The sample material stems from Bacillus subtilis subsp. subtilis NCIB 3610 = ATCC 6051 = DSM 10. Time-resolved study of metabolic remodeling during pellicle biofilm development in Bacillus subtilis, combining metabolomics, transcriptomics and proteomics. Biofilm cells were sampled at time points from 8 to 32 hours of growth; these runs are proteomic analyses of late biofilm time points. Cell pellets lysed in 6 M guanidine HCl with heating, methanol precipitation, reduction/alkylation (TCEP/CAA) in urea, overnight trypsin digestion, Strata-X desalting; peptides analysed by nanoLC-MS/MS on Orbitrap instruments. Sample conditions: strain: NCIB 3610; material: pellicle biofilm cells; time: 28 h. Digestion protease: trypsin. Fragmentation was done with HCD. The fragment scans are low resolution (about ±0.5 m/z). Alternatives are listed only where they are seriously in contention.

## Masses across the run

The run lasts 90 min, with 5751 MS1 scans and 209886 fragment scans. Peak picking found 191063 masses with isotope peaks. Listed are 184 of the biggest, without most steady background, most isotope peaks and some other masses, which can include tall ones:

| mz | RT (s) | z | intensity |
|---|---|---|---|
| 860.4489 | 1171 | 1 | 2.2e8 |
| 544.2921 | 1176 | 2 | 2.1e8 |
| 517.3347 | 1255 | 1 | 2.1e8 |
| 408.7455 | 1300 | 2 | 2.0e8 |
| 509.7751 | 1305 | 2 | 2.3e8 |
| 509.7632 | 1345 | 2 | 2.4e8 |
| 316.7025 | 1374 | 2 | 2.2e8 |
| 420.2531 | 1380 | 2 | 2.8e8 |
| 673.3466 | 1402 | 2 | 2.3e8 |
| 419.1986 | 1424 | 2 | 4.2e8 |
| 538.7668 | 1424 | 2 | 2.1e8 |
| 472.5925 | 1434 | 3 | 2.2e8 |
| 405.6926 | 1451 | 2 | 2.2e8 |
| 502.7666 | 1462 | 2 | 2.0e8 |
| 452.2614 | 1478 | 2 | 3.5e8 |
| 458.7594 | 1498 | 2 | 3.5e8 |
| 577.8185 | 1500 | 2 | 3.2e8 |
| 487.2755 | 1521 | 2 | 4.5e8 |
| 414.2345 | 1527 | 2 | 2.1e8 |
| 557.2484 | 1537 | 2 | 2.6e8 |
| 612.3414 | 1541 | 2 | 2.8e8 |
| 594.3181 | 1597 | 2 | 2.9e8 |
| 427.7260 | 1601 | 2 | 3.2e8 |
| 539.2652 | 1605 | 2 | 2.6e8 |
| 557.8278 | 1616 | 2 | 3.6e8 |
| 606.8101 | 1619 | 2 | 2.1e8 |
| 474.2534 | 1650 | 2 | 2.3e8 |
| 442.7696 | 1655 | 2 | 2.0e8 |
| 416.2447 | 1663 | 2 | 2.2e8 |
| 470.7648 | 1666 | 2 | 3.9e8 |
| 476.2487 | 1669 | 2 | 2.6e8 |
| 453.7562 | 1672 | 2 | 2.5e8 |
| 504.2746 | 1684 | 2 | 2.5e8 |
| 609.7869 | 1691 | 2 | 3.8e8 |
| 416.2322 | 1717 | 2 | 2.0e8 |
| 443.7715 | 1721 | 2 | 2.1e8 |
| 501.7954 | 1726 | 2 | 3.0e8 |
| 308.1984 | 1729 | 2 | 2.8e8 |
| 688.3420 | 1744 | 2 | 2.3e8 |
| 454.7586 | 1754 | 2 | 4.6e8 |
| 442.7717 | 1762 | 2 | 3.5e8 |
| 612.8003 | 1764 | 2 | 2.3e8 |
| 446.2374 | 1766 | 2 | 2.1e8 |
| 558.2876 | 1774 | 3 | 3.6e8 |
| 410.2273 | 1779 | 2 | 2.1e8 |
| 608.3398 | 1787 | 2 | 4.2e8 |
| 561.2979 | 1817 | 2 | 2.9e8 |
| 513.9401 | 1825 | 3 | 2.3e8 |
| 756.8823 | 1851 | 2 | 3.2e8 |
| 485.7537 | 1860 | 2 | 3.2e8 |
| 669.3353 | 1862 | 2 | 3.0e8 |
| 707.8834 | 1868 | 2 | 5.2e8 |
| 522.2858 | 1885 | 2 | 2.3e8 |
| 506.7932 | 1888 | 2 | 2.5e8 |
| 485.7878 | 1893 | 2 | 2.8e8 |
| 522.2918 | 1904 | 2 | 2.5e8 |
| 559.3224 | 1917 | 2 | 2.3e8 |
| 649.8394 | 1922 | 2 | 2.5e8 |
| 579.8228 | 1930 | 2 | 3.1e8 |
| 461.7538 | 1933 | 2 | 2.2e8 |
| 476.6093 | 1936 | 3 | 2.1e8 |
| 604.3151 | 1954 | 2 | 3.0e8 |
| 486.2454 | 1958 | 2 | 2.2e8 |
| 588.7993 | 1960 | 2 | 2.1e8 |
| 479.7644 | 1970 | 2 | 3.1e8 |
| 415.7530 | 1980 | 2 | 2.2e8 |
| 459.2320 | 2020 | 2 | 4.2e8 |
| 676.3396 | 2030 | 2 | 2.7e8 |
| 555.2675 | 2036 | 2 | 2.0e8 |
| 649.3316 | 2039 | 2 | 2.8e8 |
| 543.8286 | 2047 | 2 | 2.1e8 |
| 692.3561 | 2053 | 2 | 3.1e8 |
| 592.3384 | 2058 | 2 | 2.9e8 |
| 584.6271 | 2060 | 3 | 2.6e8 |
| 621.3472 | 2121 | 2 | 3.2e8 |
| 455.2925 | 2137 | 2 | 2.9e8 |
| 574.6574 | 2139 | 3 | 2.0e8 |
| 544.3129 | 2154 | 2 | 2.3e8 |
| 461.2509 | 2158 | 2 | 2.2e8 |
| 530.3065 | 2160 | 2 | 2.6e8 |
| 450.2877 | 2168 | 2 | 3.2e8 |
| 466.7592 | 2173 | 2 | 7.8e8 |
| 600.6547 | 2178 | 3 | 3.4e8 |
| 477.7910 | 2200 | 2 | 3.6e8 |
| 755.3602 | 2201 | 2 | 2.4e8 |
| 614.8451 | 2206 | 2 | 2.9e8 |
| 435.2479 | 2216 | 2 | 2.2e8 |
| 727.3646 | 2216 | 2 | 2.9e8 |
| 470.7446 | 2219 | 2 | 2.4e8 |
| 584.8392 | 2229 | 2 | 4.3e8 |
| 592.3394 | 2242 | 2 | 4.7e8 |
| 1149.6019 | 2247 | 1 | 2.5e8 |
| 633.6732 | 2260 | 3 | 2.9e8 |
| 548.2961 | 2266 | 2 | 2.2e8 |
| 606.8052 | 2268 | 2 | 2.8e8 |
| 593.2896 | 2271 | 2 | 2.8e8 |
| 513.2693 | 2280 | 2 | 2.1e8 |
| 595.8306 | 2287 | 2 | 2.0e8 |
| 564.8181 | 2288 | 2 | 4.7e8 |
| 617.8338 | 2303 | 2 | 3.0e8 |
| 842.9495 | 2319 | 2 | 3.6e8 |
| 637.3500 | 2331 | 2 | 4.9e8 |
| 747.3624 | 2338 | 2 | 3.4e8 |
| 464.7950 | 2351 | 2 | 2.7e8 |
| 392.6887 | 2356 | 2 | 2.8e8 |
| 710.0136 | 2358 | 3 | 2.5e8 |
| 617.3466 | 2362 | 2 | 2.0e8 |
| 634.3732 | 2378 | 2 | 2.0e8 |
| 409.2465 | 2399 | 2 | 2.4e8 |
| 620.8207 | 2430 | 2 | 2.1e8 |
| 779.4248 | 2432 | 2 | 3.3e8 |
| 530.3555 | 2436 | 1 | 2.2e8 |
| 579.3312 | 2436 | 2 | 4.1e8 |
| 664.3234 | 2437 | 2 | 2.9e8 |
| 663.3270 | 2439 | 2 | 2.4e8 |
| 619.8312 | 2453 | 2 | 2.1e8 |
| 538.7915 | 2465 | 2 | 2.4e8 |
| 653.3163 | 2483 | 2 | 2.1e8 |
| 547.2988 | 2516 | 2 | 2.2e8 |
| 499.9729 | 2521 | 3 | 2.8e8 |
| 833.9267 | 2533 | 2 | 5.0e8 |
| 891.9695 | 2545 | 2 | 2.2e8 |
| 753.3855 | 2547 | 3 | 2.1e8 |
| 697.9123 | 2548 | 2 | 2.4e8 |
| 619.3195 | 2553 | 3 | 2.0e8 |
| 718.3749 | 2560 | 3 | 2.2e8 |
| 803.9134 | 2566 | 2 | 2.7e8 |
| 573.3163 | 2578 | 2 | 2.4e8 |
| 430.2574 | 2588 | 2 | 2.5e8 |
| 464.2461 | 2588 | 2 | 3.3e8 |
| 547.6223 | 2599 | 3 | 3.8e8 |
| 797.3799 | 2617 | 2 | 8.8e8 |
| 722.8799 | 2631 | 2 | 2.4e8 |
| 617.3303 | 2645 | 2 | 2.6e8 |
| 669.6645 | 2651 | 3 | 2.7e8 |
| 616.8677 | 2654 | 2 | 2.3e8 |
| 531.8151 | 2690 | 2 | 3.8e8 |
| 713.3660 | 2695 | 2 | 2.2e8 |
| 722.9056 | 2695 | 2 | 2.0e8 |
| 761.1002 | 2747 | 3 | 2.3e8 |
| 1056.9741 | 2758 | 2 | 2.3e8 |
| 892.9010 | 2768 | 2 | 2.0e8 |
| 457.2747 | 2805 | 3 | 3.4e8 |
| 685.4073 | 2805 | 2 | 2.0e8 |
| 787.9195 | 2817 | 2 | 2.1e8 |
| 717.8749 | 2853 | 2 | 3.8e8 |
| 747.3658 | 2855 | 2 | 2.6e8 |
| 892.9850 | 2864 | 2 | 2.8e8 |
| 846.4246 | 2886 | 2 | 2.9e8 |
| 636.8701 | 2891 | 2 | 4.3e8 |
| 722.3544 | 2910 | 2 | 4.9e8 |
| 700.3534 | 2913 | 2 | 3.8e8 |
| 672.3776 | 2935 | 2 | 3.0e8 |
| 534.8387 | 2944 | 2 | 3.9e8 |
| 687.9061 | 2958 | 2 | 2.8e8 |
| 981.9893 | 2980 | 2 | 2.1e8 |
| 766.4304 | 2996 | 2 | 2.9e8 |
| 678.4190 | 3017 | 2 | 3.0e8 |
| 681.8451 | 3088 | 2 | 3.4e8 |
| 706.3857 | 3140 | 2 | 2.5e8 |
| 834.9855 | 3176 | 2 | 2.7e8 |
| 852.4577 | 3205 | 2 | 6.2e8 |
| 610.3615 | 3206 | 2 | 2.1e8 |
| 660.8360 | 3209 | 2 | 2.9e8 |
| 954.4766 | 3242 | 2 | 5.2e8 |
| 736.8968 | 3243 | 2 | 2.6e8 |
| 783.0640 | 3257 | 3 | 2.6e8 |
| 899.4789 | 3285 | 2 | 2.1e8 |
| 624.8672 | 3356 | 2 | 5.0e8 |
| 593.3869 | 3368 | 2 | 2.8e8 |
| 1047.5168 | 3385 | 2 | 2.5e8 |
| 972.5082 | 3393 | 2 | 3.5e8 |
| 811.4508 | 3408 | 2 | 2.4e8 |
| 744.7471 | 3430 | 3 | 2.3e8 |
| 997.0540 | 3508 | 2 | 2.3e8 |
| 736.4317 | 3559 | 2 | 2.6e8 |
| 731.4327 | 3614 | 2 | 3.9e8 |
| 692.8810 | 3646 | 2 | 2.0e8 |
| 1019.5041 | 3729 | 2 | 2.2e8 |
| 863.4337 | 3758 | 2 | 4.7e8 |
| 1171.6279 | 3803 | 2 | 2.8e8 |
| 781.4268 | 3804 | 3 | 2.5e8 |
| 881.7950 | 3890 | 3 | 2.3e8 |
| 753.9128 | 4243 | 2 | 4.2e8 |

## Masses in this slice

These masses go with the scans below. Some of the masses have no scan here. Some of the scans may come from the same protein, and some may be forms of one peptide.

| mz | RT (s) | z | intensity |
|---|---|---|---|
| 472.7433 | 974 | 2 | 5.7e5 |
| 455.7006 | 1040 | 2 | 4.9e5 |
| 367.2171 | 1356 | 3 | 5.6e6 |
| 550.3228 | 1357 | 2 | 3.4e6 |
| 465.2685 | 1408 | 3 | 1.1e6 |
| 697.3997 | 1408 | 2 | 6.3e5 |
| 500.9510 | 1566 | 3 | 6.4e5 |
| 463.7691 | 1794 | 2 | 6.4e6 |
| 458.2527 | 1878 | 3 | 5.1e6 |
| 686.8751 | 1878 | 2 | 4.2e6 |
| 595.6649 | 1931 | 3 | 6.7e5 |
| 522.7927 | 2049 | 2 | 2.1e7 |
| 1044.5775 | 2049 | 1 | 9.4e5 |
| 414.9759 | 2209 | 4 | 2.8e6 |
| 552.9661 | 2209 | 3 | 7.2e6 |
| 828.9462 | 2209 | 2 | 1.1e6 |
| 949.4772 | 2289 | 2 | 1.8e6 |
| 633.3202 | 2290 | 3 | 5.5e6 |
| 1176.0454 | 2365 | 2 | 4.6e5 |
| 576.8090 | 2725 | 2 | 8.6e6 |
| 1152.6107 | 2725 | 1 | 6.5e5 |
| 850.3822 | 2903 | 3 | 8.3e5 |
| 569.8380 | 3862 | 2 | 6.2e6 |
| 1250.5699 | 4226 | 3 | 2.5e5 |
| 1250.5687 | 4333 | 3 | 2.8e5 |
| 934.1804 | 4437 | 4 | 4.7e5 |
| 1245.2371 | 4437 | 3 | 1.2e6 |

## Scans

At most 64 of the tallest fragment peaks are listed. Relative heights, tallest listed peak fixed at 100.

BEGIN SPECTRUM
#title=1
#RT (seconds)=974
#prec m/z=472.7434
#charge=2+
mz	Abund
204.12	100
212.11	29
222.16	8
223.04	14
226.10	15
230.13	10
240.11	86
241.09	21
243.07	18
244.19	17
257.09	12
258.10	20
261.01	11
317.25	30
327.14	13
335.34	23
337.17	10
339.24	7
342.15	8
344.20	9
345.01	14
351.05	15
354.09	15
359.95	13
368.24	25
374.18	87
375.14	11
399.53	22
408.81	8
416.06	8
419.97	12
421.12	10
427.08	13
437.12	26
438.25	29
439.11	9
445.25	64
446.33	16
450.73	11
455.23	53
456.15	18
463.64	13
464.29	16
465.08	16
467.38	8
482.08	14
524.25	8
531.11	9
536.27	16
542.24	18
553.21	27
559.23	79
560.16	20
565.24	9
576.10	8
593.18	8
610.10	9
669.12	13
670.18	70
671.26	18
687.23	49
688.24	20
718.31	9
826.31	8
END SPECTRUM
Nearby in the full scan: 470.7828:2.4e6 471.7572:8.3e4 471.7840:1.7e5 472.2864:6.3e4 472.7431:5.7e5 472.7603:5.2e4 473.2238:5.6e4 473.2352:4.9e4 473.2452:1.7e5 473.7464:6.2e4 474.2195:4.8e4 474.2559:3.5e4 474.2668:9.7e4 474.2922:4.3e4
Fragment matches: y2 at 204.12, a2 at 230.13, b2-H2O at 240.11, b2 at 258.10, y3 at 317.25, y7^2+ at 344.20, y4 at 374.18, y4 iso1 at 375.14, y5 at 445.25, y5 iso1 at 446.33, precursor-H2O^2+ at 463.64, y6-NH3 at 542.24, b5-H2O at 553.21, y6 at 559.23, y6 iso1 at 560.16, y7 at 687.23, y7 iso1 at 688.24
Proposed peptide: EQQNAGLGK
Match probability: 0.99
Could also be: none in contention
Protein: Uric acid degradation bifunctional protein PucL (pucL, O32141)

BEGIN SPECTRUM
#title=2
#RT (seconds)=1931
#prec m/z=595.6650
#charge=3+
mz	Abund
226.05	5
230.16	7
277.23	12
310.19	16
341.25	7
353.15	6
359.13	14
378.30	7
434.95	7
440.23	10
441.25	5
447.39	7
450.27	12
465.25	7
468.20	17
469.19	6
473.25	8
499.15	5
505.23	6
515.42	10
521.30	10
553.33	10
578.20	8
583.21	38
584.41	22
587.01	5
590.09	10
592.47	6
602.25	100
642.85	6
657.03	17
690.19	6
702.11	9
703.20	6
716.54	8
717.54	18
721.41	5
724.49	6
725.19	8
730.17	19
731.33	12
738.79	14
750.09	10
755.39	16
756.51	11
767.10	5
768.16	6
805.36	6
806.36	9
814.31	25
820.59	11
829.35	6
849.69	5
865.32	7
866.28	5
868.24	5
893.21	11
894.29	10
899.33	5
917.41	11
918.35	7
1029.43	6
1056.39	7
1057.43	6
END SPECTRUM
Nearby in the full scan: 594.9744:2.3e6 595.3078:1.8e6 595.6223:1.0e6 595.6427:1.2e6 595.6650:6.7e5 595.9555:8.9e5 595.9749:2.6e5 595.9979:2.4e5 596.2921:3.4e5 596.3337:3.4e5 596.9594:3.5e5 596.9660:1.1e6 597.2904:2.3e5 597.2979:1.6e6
Fragment matches: b3 at 230.16, y4^2+ at 277.23, y6^2+ at 378.30, y3 at 440.23, b9-H2O^2+ at 450.27, b5 at 499.15, y4 at 553.33, b6-H2O at 578.20, y6 at 755.39, y14^2+ at 814.31, y15^2+ at 849.69, b9 at 917.41, b9 iso1 at 918.35
Proposed peptide: SAALRPFSSLSDLHRK
Match probability: 0.99
Could also be: none in contention
Protein: Uric acid degradation bifunctional protein PucL (pucL, O32141)

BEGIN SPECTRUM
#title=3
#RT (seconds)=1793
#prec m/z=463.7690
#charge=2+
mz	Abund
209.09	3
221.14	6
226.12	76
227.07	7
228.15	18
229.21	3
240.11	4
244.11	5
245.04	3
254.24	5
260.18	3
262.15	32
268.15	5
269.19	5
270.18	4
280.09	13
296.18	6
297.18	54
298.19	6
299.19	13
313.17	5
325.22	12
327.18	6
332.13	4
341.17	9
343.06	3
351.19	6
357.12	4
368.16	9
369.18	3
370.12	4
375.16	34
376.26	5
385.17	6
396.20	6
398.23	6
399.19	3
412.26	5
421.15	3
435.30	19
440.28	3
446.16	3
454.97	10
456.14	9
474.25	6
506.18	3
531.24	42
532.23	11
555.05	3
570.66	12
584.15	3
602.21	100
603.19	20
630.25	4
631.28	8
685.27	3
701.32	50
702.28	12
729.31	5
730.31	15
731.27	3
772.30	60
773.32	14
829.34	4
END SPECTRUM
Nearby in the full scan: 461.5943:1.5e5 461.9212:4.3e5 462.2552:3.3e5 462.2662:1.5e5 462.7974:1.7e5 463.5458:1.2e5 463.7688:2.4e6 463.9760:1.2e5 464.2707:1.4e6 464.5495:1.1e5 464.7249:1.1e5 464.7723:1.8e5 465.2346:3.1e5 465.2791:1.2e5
Fragment matches: b3 at 226.12, y2-H2O at 244.11, y2 at 262.15, a4 at 297.18, b4 at 325.22, y3-H2O at 357.12, a5 at 368.16, y3 at 375.16, y3 iso1 at 376.26, b5 at 396.20, y9^2+ or b6-H2O at 435.30, precursor-H2O^2+ at 454.97, y4 at 474.25, y5 at 531.24, y5 iso1 at 532.23, y6 at 602.21, y6 iso1 at 603.19, y7 at 701.32, y7 iso1 at 702.28, y8 at 772.30, y8 iso1 at 773.32
Proposed peptide: GPAVAGVLDK
Match probability: 0.99
Could also be: none in contention
Protein: Toxin YwqJ (ywqJ, P96722)

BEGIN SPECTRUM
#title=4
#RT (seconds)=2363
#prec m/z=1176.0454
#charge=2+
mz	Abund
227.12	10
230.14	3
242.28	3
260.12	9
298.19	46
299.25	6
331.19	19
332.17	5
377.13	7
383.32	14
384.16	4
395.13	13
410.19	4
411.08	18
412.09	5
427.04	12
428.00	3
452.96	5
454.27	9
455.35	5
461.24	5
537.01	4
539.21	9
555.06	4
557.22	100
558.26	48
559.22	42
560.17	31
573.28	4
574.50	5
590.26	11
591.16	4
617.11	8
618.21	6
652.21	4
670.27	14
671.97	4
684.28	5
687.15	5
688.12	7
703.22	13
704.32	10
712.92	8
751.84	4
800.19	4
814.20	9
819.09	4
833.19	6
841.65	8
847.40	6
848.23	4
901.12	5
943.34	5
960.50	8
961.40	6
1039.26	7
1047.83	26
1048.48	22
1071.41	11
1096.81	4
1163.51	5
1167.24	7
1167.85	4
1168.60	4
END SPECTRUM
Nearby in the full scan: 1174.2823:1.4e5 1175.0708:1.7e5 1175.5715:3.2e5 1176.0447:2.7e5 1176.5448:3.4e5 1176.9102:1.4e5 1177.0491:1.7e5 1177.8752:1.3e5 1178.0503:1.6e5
Fragment matches: a2 at 230.14, y2 at 260.12, y3 at 331.19, b3-H2O at 377.13, b3 at 395.13, b4-H2O at 537.01, y5-H2O at 539.21, b4 at 555.06, y5 at 557.22, y5 iso1 at 558.26, y6 at 670.27, b5 at 684.28, b7 at 960.50, b7 iso1 at 961.40, y9 at 1048.48
Proposed peptide: C[+57.0215]PHC[+57.0215]EYITQNTNYIPEALK
Match probability: 0.99
Could also be: none in contention
Protein: Toxin YwqJ (ywqJ, P96722)

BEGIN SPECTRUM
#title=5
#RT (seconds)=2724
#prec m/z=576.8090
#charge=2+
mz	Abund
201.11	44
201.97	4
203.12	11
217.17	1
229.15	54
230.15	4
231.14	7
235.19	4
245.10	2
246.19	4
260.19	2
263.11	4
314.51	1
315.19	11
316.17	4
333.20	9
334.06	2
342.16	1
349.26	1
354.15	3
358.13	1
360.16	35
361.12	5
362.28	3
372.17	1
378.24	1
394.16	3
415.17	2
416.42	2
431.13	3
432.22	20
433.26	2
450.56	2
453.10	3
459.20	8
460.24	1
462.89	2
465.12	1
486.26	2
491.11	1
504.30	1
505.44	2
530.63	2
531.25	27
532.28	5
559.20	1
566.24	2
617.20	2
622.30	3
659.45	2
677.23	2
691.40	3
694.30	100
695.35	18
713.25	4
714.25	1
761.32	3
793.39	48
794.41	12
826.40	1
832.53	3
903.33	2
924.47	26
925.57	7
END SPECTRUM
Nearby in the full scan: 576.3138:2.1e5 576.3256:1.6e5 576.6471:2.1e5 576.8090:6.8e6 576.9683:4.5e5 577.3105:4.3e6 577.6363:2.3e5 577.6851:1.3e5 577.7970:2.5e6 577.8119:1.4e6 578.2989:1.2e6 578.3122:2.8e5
Fragment matches: a2 at 201.11, b2 at 229.15, y2 at 246.19, y3-H2O at 315.19, y3 at 333.20, b3 at 360.16, b3 iso1 at 361.12, y4-NH3 at 415.17, a4 at 431.13, y4 at 432.22, y4 iso1 at 433.26, b4 at 459.20, b4 iso1 at 460.24, y8^2+ at 462.89, y5 at 531.25, y5 iso1 at 532.28, b5 at 622.30, y6 at 694.30, y6 iso1 at 695.35, y7 at 793.39, y7 iso1 at 794.41, y8 at 924.47, y8 iso1 at 925.57
Proposed peptide: DLMVYVVSAR
Match probability: 0.99
Could also be: none in contention
Protein: Toxin YwqJ (ywqJ, P96722)

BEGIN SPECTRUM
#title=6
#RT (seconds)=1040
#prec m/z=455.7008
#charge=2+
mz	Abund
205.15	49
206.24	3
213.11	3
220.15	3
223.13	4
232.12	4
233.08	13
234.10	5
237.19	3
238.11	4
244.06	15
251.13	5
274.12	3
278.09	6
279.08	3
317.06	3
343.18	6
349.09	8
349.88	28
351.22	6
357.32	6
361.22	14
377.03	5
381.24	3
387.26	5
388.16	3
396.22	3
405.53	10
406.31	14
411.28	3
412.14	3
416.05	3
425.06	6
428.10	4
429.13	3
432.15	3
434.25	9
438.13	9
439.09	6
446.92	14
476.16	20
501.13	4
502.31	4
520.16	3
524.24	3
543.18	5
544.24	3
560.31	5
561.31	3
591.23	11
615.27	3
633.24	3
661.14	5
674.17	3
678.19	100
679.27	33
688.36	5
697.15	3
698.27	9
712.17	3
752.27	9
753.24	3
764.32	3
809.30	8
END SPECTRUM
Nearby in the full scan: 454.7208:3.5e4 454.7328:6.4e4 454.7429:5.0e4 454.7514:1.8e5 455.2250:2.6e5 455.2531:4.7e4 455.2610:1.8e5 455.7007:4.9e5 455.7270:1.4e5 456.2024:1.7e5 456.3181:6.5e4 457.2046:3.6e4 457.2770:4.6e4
Fragment matches: a2 at 205.15, b2 at 233.08, y2 at 274.12, y3-H2O at 343.18, y3 at 361.22, precursor-H2O^2+ at 446.92, y4 at 476.16, y5 at 591.23, y6 at 678.19, y6 iso1 at 679.27, y7 at 809.30
Proposed peptide: TMSDDSVR
Match probability: 0.99
Could also be: none in contention
Protein: Uric acid degradation bifunctional protein PucL (pucL, O32141)

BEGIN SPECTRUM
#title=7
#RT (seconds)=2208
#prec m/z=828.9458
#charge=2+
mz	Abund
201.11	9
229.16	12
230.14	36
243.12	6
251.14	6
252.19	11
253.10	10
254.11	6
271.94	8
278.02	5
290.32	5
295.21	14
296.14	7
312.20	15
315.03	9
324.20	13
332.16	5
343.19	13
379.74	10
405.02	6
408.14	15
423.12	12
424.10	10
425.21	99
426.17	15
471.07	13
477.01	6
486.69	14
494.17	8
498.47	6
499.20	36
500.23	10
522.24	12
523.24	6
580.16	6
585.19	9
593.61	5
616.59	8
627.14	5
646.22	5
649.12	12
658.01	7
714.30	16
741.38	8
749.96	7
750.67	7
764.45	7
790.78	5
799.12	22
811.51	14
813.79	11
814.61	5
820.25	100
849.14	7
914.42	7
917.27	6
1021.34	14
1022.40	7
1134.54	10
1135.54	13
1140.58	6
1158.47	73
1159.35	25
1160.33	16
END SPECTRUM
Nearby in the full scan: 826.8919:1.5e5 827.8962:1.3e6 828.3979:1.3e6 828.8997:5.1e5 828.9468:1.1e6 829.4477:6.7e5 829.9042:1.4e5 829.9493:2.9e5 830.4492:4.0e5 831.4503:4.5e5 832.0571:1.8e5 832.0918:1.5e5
Compared with scan 2, the neutral mass is about 128.10 Da lighter. Shared peaks include scan 2's b3, b5 and b9. Moved by the same mass, divided by the ion's charge: that scan's y3 to 312.20 (y2 here), y4 to 425.21 (y3 here), y6 to 627.14 (y5 here), y14^2+ to 749.96 (y13^2+ here).
Fragment matches: b3 at 230.14, y2-NH3 at 295.21, y2 at 312.20, a4 at 315.03, b4 at 343.19, y3-NH3 at 408.14, y3 at 425.21, y3 iso1 at 426.17, b5 at 499.20, b5 iso1 at 500.23, y4-H2O or y9-H2O^2+ at 522.24, y5 at 627.14, y11^2+ at 658.01, y12^2+ at 714.30, y13^2+ at 749.96, precursor-H2O^2+ at 820.25, y8 at 914.42, b9 at 917.27, y10-H2O at 1140.58, y10 at 1158.47, y10 iso1 at 1159.35
Proposed peptide: SAALRPFSSLSDLHR
Match probability: 0.99
Could also be: none in contention
Protein: Uric acid degradation bifunctional protein PucL (pucL, O32141)

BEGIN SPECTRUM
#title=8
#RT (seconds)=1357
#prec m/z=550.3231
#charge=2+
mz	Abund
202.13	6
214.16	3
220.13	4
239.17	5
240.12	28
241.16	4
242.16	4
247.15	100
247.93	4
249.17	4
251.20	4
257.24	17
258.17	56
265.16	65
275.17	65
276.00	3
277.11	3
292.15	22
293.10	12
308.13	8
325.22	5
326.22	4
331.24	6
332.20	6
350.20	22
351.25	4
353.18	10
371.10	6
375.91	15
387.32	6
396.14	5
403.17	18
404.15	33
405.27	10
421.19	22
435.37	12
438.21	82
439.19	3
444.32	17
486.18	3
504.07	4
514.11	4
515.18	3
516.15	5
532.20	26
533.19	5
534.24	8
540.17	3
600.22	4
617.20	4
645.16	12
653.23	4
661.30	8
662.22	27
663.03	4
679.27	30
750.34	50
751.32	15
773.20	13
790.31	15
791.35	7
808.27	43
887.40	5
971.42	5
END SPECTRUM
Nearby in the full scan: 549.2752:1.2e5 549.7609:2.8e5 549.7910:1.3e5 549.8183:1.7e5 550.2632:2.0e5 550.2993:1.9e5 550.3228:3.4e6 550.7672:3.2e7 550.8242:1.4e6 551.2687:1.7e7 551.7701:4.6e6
Fragment matches: b3-H2O at 332.20, b3 at 350.20, b3 iso1 at 351.25, y6^2+ at 375.91, y7-H2O^2+ at 435.37, y7^2+ at 444.32, y4 at 540.17, y5 at 653.23, y6 at 750.34, y6 iso1 at 751.32, y7 at 887.40
Proposed peptide: VLHPLIHDR
Match probability: 0.90
Could also be: none in contention
Protein: Toxin YwqJ (ywqJ, P96722)

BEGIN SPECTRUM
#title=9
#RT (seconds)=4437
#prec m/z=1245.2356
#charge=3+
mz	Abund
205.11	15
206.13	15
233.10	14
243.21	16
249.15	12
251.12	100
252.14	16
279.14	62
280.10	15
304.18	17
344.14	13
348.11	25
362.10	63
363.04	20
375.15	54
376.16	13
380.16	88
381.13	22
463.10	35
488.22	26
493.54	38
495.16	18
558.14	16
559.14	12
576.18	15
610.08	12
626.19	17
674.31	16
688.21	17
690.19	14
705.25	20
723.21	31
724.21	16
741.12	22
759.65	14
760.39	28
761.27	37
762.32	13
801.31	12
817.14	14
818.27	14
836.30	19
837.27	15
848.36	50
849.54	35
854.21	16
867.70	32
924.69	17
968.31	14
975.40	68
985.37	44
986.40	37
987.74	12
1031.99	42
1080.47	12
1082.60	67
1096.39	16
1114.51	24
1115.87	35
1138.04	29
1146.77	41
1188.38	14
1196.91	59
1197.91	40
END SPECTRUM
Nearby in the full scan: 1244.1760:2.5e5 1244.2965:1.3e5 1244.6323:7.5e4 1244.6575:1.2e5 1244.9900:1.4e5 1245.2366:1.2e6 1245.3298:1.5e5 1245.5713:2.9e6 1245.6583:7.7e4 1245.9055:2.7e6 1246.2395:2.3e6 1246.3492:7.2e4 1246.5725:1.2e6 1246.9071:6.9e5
Fragment matches: a2 at 251.12, b2 at 279.14, y2 at 304.18, b3-H2O at 362.10, b3-H2O iso1 at 363.04, y3 at 375.15, y3 iso1 at 376.16, b3 at 380.16, b3 iso1 at 381.13, y4 at 488.22, b5 at 626.19, y5 at 674.31, y18^3+ or y11^2+ at 688.21, b6-H2O at 723.21, b6-H2O iso1 at 724.21, b6 at 741.12, y6 at 761.27, y6 iso1 at 762.32, b7-H2O at 836.30, y7 at 848.36, y7 iso1 at 849.54, b7 at 854.21, y16^2+ at 924.69, b8 at 968.31, y17^2+ at 975.40, y8 at 985.37, y18^2+ at 1031.99, b9 at 1096.39, y9 at 1114.51, y21^2+ at 1196.91
Proposed peptide: MFTMDDLNQMDTQTLTDTLGSIFEHSSWIAER
Match probability: 0.99
Could also be: none in contention
Protein: Uric acid degradation bifunctional protein PucL (pucL, O32141)

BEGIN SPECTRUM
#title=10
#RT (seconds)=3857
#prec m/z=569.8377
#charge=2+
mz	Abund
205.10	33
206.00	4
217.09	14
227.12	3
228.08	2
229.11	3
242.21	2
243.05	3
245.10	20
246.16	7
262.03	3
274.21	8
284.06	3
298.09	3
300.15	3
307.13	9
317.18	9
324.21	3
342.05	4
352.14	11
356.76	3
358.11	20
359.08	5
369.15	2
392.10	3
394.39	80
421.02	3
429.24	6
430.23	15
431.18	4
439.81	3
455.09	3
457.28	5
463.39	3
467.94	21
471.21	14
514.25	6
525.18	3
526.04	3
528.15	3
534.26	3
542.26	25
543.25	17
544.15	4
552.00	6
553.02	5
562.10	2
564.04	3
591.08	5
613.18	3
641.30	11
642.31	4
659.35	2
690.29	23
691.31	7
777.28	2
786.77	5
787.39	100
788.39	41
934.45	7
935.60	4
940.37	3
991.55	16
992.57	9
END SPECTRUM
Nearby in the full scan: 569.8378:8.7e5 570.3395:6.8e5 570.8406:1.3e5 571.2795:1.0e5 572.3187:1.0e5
Fragment matches: b2 at 205.10, y2-NH3 at 229.11, y2 at 246.16, y3-NH3 at 300.15, y3 at 317.18, a3 at 324.21, b3 at 352.14, y7^2+ at 394.39, y4 at 430.23, y8^2+ at 467.94, y6 at 690.29, y7 at 787.39, y7 iso1 at 788.39, y8 at 934.45, y8 iso1 at 935.60, y9 at 991.55
Proposed peptide: FGFPFILAVK
Match probability: 0.99
Could also be: none in contention
Protein: Uric acid degradation bifunctional protein PucL (pucL, O32141)

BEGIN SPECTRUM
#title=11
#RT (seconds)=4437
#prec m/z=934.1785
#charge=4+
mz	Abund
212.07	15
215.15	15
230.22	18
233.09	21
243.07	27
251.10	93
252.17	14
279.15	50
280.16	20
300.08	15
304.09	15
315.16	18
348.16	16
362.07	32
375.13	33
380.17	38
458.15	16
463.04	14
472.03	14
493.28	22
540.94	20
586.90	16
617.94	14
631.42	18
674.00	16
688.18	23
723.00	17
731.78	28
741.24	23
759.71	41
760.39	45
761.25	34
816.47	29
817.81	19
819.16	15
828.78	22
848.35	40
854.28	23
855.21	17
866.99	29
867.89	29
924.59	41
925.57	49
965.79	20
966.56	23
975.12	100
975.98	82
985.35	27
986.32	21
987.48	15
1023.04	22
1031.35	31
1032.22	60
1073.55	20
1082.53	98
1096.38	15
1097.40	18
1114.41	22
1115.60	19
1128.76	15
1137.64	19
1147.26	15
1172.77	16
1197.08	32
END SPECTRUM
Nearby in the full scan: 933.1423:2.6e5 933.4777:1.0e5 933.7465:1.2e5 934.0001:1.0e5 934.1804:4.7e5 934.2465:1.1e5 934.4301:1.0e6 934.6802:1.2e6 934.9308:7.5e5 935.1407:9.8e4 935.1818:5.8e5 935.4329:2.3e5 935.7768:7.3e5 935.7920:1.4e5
Same neutral mass as scan 9, in a different charge state and at about the same time. Recurring here: that scan's y2, y3, y7, y8, y9, y16^2+, y17^2+ and y21^2+.
Fragment matches: a2 at 251.10, b2 at 279.15, y2 at 304.09, b3-H2O at 362.07, y3 at 375.13, b3 at 380.17, y8^2+ or b4-H2O at 493.28, y10^2+ at 631.42, b6 at 741.24, y14^2+ at 816.47, y7 at 848.35, b7 at 854.28, y15^2+ at 866.99, y16^2+ at 924.59, y17^2+ at 975.12, y8 at 985.35, y8 iso1 at 986.32, y18^2+ at 1031.35, y19^2+ at 1082.53, b9 at 1096.38, y9-NH3 at 1097.40, y9 at 1114.41, y9 iso1 at 1115.60, y21^2+ at 1197.08
Proposed peptide: MFTMDDLNQMDTQTLTDTLGSIFEHSSWIAER
Match probability: 0.99
Could also be: none in contention
Protein: Uric acid degradation bifunctional protein PucL (pucL, O32141)

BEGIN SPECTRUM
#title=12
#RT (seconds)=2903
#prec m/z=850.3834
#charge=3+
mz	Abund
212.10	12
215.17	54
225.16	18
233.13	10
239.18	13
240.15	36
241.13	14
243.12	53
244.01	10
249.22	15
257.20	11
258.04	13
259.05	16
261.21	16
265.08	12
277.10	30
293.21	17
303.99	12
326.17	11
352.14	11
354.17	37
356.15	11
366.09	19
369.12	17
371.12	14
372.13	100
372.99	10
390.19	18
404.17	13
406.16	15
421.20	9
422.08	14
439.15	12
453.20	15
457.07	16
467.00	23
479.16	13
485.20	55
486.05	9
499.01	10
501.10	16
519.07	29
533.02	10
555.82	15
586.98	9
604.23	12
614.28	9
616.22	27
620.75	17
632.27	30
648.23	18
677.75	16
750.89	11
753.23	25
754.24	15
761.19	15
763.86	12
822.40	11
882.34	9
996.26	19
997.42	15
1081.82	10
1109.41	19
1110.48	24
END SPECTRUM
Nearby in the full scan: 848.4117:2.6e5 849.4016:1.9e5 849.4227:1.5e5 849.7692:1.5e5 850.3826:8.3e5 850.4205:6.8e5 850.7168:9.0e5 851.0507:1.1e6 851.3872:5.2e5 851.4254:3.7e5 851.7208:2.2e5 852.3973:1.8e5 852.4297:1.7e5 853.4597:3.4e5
Fragment matches: a2 at 215.17, b2 at 243.12, b3-NH3 at 354.17, b3 at 371.12, y3 at 453.20, y4 at 616.22, y9^2+ at 620.75, y10^2+ at 677.75, y11^2+ at 750.89, y5 at 753.23, y5 iso1 at 754.24, y6 at 882.34, y7 at 996.26, y7 iso1 at 997.42, y8 at 1109.41
Proposed peptide: LEQQEYEEFLMLNEHYYDR
Match probability: 0.99
Could also be: none in contention
Protein: Uric acid degradation bifunctional protein PucL (pucL, O32141)

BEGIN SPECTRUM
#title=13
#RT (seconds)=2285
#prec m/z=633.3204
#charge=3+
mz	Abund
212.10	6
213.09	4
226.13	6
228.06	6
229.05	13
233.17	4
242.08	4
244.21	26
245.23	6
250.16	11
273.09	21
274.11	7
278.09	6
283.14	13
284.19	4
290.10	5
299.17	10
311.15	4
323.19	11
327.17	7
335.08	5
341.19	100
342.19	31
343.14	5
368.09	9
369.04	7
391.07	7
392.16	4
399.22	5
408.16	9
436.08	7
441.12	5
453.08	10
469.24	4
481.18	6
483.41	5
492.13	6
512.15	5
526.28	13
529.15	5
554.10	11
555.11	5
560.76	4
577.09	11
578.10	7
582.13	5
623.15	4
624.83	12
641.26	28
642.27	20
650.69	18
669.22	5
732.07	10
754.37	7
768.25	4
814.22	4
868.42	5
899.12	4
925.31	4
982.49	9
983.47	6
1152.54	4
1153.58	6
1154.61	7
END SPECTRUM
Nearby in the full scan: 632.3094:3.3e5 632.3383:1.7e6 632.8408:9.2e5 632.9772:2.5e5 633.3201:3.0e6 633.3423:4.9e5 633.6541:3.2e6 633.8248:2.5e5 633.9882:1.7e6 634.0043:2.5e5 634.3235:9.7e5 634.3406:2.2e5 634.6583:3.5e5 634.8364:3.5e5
Fragment matches: y2-H2O at 226.13, y2 at 244.21, b3 at 273.09, y3-H2O at 323.19, y3 at 341.19, a4 at 408.16, b4 at 436.08, y4 at 469.24, y5 at 526.28, y11^2+ at 577.09, b5-NH3 at 582.13, y6 at 641.26, y12^2+ at 650.69, y13^2+ at 732.07, y7 at 754.37, y8 at 868.42, y16^2+ at 899.12, y9 at 982.49, y9 iso1 at 983.47, y11 at 1152.54
Proposed peptide: TGNYYFGINNIDGKPPK
Match probability: 0.99
Could also be: none in contention
Protein: Toxin YwqJ (ywqJ, P96722)

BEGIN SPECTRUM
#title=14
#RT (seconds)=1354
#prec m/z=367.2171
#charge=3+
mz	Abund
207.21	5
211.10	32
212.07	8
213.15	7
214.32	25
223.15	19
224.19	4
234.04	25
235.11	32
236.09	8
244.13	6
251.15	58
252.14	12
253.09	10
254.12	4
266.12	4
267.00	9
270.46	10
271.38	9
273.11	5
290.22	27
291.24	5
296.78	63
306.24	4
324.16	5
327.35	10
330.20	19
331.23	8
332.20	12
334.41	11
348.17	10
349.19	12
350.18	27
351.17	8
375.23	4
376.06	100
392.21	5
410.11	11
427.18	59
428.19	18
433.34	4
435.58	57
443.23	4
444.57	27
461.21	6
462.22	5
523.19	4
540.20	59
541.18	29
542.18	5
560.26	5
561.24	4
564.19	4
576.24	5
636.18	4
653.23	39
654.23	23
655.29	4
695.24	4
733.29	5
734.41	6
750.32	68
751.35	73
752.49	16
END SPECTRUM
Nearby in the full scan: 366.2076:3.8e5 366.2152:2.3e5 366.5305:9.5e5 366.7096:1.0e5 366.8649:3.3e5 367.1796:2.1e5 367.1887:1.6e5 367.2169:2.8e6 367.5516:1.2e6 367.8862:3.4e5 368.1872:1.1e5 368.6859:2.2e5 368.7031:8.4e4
Same neutral mass as scan 8, at another charge and at about the same time. The peaks in common include that scan's b3, y4, y5, y6 and y6^2+.
Fragment matches: y6^3+ at 251.15, y2-NH3 at 273.11, y2 at 290.22, y7^3+ at 296.78, y5^2+ at 327.35, b3-H2O at 332.20, y8^3+ at 334.41, b3 at 350.18, b3 iso1 at 351.17, y6^2+ at 376.06, y3-NH3 at 410.11, y3 at 427.18, y3 iso1 at 428.19, y4 at 540.20, b5 at 560.26, y5 at 653.23, y6 at 750.32
Proposed peptide: VLHPLIHDR
Match probability: 0.99
Could also be: none in contention
Protein: Toxin YwqJ (ywqJ, P96722)

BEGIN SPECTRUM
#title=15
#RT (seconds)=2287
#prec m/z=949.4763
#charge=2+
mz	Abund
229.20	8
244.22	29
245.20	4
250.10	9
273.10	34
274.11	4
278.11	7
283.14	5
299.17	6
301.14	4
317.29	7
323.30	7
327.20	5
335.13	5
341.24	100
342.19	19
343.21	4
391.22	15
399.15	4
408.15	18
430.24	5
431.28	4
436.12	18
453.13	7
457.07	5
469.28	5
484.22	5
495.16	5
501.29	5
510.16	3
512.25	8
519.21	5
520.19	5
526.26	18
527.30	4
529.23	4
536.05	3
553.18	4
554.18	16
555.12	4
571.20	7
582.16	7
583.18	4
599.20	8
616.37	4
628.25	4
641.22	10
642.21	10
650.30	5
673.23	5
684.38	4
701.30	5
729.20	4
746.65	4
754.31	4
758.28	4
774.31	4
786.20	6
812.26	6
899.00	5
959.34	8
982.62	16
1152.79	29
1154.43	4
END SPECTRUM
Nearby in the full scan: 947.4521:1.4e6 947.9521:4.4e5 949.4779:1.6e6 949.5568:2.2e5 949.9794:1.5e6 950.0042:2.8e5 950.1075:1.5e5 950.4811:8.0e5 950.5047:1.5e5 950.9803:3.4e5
Same neutral mass as scan 13, at another charge and at about the same time. Shared peaks include scan 13's y2, y3, y4, y5, y6, y7, y9 and y11.
Fragment matches: y2 at 244.22, b3 at 273.10, y3 at 341.24, a4 at 408.15, b4 at 436.12, y4 at 469.28, y5 at 526.26, y5 iso1 at 527.30, a5 at 571.20, b5-NH3 at 582.16, b5 at 599.20, y6 at 641.22, b6-NH3 at 729.20, y7 at 754.31, b7-NH3 at 786.20, y9 at 982.62, y11 at 1152.79
Proposed peptide: TGNYYFGINNIDGKPPK
Match probability: 0.99
Could also be: none in contention
Protein: Toxin YwqJ (ywqJ, P96722)

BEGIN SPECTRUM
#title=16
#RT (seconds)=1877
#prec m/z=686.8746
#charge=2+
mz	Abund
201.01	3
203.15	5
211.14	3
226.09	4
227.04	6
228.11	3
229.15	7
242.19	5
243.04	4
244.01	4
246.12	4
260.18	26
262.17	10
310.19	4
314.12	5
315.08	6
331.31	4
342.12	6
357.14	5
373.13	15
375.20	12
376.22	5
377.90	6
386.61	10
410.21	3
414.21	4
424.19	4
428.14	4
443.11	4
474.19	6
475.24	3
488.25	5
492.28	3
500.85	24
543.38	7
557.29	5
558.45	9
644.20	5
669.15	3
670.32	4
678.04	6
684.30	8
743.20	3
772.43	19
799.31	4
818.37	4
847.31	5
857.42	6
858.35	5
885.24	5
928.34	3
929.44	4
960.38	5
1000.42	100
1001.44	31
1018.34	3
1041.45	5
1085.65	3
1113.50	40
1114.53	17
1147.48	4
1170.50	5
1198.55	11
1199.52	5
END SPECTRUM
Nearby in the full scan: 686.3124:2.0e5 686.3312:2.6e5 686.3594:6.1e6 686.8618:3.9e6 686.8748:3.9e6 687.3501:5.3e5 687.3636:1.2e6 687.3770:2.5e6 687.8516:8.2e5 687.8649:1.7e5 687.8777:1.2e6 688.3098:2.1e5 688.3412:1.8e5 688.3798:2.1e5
Fragment matches: y2-H2O at 242.19, y2 at 260.18, y3 at 373.13, b7^2+ at 386.61, b4 at 414.21, y4 at 488.25, b9^2+ at 500.85, b5 at 543.38, y9^2+ at 558.45, b6 at 644.20, b7 at 772.43, b9 at 1000.42, b9 iso1 at 1001.44, b10 at 1113.50, b10 iso1 at 1114.53, a11 at 1198.55
Proposed peptide: AADRETQLDLIK
Match probability: 0.99
Could also be: none in contention
Protein: Uric acid degradation bifunctional protein PucL (pucL, O32141)

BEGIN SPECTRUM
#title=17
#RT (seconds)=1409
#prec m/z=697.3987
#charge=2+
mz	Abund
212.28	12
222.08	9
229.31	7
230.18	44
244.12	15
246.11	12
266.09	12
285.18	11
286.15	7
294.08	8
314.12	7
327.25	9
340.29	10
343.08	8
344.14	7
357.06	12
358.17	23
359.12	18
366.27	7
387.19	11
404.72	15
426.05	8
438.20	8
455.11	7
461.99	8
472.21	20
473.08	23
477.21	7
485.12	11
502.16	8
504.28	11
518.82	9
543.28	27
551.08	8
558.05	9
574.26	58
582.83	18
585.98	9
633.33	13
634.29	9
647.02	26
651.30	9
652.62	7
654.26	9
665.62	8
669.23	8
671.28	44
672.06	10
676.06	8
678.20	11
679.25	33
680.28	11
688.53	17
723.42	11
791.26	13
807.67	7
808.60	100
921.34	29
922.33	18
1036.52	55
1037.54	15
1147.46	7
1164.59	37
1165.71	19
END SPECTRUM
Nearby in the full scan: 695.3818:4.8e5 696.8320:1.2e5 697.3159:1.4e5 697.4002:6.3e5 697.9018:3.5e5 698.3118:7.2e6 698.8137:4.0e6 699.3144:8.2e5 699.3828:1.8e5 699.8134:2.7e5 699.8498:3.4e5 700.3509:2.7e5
Fragment matches: b2 at 230.18, y2 at 246.11, b3-H2O at 340.29, b3 at 358.17, y7^2+ at 404.72, y4 at 472.21, b4 at 473.08, y9^2+ at 518.82, y5 at 543.28, y10^2+ at 582.83, y11^2+ at 647.02, y6-NH3 at 654.26, y6 at 671.28, precursor-H2O^2+ at 688.53, b6 at 723.42, y7 at 808.60, y8 at 921.34, y9 at 1036.52, y9 iso1 at 1037.54, y10-NH3 at 1147.46, y10 at 1164.59, y10 iso1 at 1165.71
Proposed peptide: TKQDIHQALLAR
Match probability: 0.99
Could also be: none in contention
Protein: Uric acid degradation bifunctional protein PucL (pucL, O32141)

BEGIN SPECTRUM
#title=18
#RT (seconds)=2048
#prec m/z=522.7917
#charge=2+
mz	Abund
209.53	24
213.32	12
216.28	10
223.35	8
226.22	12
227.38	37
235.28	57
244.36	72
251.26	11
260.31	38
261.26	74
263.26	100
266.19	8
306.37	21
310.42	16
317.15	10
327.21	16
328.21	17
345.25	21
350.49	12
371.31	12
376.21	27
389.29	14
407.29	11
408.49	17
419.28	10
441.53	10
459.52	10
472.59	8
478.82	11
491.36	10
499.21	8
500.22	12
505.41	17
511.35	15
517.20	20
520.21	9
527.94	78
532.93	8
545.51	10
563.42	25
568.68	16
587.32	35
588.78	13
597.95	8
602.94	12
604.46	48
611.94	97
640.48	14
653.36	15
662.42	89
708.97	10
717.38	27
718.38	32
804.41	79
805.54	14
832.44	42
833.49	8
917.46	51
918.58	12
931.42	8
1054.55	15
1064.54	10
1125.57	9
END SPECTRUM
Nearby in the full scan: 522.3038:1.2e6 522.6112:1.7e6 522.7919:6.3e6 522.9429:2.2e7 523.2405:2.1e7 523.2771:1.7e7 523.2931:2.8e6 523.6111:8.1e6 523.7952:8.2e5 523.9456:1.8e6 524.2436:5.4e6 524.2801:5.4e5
Fragment matches: b2 at 213.32, y2 at 260.31, b3 at 327.21, y3-H2O at 371.31, y3 at 389.29, y5 at 587.32, y6 at 718.38, y7 at 832.44, y7 iso1 at 833.49, y8 at 931.42
Proposed peptide: IVNMPTELK
Match probability: 0.90
Could also be: none in contention
Protein: Toxin YwqJ (ywqJ, P96722)

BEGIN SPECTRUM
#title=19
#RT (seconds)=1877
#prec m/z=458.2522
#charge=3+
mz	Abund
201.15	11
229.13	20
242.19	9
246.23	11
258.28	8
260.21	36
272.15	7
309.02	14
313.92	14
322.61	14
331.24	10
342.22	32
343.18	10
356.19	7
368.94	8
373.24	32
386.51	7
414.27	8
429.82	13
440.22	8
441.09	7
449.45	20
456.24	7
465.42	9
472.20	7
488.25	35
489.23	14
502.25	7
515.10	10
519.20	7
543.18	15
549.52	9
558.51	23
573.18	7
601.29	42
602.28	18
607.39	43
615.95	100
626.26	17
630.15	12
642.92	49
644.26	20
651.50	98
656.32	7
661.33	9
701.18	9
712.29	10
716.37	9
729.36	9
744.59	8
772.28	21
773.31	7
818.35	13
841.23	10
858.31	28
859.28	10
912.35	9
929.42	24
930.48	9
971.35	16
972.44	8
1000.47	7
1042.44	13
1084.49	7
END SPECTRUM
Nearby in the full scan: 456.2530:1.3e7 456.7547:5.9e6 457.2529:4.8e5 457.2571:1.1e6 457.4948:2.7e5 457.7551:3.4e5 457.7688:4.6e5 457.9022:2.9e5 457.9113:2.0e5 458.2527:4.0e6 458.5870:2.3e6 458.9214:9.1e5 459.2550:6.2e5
The same neutral mass as scan 16, at another charge and at about the same time. Shared peaks include that scan's b6, b7, b7^2+, b9, y2, y3, y4 and y9^2+.
Fragment matches: y2-H2O at 242.19, y2 at 260.21, b5^2+ at 272.15, b6^2+ at 322.61, y3 at 373.24, b7^2+ at 386.51, b4 at 414.27, y4 at 488.25, y4 iso1 at 489.23, b5 at 543.18, y9^2+ at 558.51, y5 at 601.29, y5 iso1 at 602.28, y10^2+ at 615.95, b6-H2O at 626.26, b6 at 644.26, y11^2+ at 651.50, y6 at 729.36, b7 at 772.28, b7 iso1 at 773.31, b9 at 1000.47
Proposed peptide: AADRETQLDLIK
Match probability: 0.99
Could also be: none in contention
Protein: Uric acid degradation bifunctional protein PucL (pucL, O32141)

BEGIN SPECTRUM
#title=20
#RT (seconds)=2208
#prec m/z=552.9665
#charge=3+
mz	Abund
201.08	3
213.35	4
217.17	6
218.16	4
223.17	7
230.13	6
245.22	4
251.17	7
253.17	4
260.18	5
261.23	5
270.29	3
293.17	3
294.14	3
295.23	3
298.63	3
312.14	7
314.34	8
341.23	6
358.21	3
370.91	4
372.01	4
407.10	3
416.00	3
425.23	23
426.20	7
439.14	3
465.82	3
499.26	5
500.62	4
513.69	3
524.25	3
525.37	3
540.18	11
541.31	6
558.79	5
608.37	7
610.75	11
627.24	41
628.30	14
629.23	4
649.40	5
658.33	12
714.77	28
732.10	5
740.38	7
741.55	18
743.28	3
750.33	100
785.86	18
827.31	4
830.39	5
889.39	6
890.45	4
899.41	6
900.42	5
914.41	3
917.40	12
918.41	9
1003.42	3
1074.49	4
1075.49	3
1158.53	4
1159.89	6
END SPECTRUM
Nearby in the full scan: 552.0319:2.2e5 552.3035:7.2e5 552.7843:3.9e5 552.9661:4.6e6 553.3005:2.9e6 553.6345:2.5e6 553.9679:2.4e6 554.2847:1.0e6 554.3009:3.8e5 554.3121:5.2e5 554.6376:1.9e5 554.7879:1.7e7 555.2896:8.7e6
Same neutral mass as scan 7, in a different charge state and at about the same time. Shared peaks include that scan's y2, y3, y5, y8, y10, y11^2+, y12^2+ and y13^2+.
Fragment matches: b3 at 230.13, y2-H2O at 294.14, b6^2+ at 298.63, y2 at 312.14, y5^2+ at 314.34, y3 at 425.23, y3 iso1 at 426.20, b5 at 499.26, y4 at 540.18, y5 at 627.24, y5 iso1 at 628.30, y11^2+ at 658.33, y12^2+ at 714.77, y6 at 740.38, y13^2+ at 750.33, y14^2+ at 785.86, y7 at 827.31, b8 at 830.39, b9-H2O at 899.41, y8 at 914.41, b9 at 917.40, y10 at 1158.53
Proposed peptide: SAALRPFSSLSDLHR
Match probability: 0.99
Could also be: none in contention
Protein: Uric acid degradation bifunctional protein PucL (pucL, O32141)

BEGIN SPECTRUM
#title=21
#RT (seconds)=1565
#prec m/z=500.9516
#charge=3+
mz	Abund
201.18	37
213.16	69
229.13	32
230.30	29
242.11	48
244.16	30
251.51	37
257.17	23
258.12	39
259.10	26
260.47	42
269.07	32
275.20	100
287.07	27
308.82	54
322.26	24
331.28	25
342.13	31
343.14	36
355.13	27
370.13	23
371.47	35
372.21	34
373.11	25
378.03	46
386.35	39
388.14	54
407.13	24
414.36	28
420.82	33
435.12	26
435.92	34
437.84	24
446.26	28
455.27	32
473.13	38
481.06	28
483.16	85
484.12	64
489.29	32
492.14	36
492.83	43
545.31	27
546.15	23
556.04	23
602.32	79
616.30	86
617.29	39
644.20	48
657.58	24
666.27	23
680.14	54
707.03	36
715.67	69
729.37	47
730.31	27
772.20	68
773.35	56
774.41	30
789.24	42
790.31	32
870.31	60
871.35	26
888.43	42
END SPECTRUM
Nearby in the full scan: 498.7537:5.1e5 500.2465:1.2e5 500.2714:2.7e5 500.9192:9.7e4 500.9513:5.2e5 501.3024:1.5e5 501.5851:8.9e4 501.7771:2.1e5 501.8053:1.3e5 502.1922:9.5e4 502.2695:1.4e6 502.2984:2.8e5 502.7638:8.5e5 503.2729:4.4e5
Against scan 19, this peptide measures about 128.10 Da heavier. Shared peaks include scan 19's b4, b6 and b7. Shifted by that mass, divided by the ion's charge: scan 19's y2 to 388.14 (y3 here), y4 to 616.30 (y5 here), y5 to 729.37 (y6 here), y10^2+ to 680.14 (y11^2+ here), y11^2+ to 715.67 (y12^2+ here).
Fragment matches: y2-H2O at 257.17, b3 at 258.12, y2 at 275.20, y3-H2O at 370.13, y3 at 388.14, b4 at 414.36, y5 at 616.30, y5 iso1 at 617.29, b6 at 644.20, y11^2+ at 680.14, y12^2+ at 715.67, y6 at 729.37, y6 iso1 at 730.31, b7 at 772.20
Proposed peptide: AADRETQLDLIKK
Match probability: 0.99
Could also be: none in contention
Protein: Uric acid degradation bifunctional protein PucL (pucL, O32141)

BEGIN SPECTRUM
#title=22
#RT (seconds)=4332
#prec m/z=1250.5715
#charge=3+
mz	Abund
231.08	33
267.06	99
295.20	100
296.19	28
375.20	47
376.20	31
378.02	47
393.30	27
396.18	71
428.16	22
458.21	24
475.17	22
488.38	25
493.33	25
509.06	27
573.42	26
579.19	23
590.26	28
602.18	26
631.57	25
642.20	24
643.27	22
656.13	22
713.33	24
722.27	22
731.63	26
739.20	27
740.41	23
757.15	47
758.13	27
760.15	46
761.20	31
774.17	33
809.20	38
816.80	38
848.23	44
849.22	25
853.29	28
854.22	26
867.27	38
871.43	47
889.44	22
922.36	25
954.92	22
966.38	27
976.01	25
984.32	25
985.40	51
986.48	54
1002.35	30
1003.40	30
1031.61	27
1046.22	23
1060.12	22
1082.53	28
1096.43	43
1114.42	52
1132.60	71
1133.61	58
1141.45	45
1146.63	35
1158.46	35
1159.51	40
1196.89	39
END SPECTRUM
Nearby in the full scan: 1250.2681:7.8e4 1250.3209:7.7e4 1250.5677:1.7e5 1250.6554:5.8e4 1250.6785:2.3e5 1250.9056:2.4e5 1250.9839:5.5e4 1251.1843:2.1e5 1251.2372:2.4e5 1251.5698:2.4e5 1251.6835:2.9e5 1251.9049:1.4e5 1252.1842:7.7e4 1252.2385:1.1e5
Against scan 9, the neutral mass is about 16.01 Da heavier. Shared peaks include scan 9's y3, y4, y7, y8, y9, y18^2+ and y21^2+. Moved by the same mass: that scan's b2 to 295.20, b3 to 396.18, b5 to 642.20, b6 to 757.15, b8 to 984.32.
Fragment matches: a2 at 267.06, b2 at 295.20, y3 at 375.20, b3-H2O at 378.02, b3 at 396.18, y4 at 488.38, y8^2+ at 493.33, b4-H2O at 509.06, y10^2+ at 631.57, b5 at 642.20, y12^2+ at 731.63, b6-H2O at 739.20, b6 at 757.15, b6 iso1 at 758.13, y7 at 848.23, y7 iso1 at 849.22, b8 at 984.32, y8 at 985.40, y18^2+ at 1031.61, b18^2+ at 1060.12, y19^2+ at 1082.53, y9 at 1114.42, y21^2+ at 1196.89
Proposed peptide: M[+15.9949]FTMDDLNQMDTQTLTDTLGSIFEHSSWIAER
Match probability: 0.98
Could also be: none in contention
Protein: Uric acid degradation bifunctional protein PucL (pucL, O32141)

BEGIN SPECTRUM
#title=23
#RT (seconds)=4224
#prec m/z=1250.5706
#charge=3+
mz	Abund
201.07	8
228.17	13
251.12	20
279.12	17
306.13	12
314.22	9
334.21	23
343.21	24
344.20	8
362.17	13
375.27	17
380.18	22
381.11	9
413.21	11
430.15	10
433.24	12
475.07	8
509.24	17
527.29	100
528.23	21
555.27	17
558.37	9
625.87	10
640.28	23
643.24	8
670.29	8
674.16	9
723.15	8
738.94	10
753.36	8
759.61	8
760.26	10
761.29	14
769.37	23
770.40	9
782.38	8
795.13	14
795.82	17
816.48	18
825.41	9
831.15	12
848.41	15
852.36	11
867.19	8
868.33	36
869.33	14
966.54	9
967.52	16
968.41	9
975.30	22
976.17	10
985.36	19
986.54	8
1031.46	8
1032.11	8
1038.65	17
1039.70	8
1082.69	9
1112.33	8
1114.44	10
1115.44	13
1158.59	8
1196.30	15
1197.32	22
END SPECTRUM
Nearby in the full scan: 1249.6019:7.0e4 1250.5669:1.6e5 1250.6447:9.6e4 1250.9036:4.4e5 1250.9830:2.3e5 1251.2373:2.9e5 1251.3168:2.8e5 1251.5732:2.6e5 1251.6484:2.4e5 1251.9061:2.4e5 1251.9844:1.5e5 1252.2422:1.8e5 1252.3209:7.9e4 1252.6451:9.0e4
Same precursor as scan 22, but 2 min earlier. A modification may sit on another residue here, which would move the fragments between the two sites. Recurring here: scan 22's y3, y7, y8 and y9.
Fragment matches: a2 at 251.12, b2 at 279.12, b3-H2O at 362.17, y3 at 375.27, b3 at 380.18, b4-H2O at 509.24, b4 at 527.29, b4 iso1 at 528.23, y6 at 761.29, y14^2+ at 816.48, y7 at 848.41, b7-H2O at 852.36, y15^2+ at 867.19, y17^2+ at 975.30, y8 at 985.36, y8 iso1 at 986.54, b9 at 1112.33, y9 at 1114.44
Proposed peptide: MFTM[+15.9949]DDLNQMDTQTLTDTLGSIFEHSSWIAER
Match probability: 0.60
Could also be: MFTMDDLNQM[+15.9949]DTQTLTDTLGSIFEHSSWIAER (0.40)
Too few site-determining ions to place the modification firmly.
Protein: Uric acid degradation bifunctional protein PucL (pucL, O32141)

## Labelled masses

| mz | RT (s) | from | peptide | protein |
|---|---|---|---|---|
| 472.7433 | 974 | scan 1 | EQQNAGLGK | pucL |
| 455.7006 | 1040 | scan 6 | TMSDDSVR | pucL |
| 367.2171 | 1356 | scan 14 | VLHPLIHDR | ywqJ |
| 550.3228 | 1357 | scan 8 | VLHPLIHDR | ywqJ |
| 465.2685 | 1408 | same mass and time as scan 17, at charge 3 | TKQDIHQALLAR | pucL |
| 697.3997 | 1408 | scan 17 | TKQDIHQALLAR | pucL |
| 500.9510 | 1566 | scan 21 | AADRETQLDLIKK | pucL |
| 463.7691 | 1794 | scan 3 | GPAVAGVLDK | ywqJ |
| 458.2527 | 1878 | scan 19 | AADRETQLDLIK | pucL |
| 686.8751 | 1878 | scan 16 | AADRETQLDLIK | pucL |
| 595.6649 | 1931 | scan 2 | SAALRPFSSLSDLHRK | pucL |
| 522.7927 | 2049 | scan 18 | IVNMPTELK | ywqJ |
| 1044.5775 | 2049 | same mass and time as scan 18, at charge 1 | IVNMPTELK | ywqJ |
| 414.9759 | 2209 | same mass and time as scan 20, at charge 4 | SAALRPFSSLSDLHR | pucL |
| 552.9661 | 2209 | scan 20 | SAALRPFSSLSDLHR | pucL |
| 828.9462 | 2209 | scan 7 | SAALRPFSSLSDLHR | pucL |
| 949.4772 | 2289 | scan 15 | TGNYYFGINNIDGKPPK | ywqJ |
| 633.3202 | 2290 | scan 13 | TGNYYFGINNIDGKPPK | ywqJ |
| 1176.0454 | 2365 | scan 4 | C[+57.0215]PHC[+57.0215]EYITQNTNYIPEALK | ywqJ |
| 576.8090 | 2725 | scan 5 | DLMVYVVSAR | ywqJ |
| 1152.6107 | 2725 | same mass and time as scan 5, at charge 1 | DLMVYVVSAR | ywqJ |
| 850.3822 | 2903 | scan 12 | LEQQEYEEFLMLNEHYYDR | pucL |
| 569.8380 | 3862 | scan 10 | FGFPFILAVK | pucL |
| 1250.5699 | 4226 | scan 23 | MFTM[+15.9949]DDLNQMDTQTLTDTLGSIFEHSSWIAER (site uncertain) | pucL |
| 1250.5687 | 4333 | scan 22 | M[+15.9949]FTMDDLNQMDTQTLTDTLGSIFEHSSWIAER | pucL |
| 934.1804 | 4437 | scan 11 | MFTMDDLNQMDTQTLTDTLGSIFEHSSWIAER | pucL |
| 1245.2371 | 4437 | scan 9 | MFTMDDLNQMDTQTLTDTLGSIFEHSSWIAER | pucL |

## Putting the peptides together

- Scans 1, 2, 6, 7, 9, 10, 11, 12, 16, 17, 19, 20, 21, 22 and 23: 10 peptides of Uric acid degradation bifunctional protein PucL (pucL, O32141). These scans cover residues 1-48, 55-67, 76-121 and 124-135 of its 494 residues.
- Scans 3, 4, 5, 8, 13, 14, 15 and 18: 6 peptides of Toxin YwqJ (ywqJ, P96722). These scans cover residues 480-489, 491-525, 557-566 and 581-599 of its 602 residues.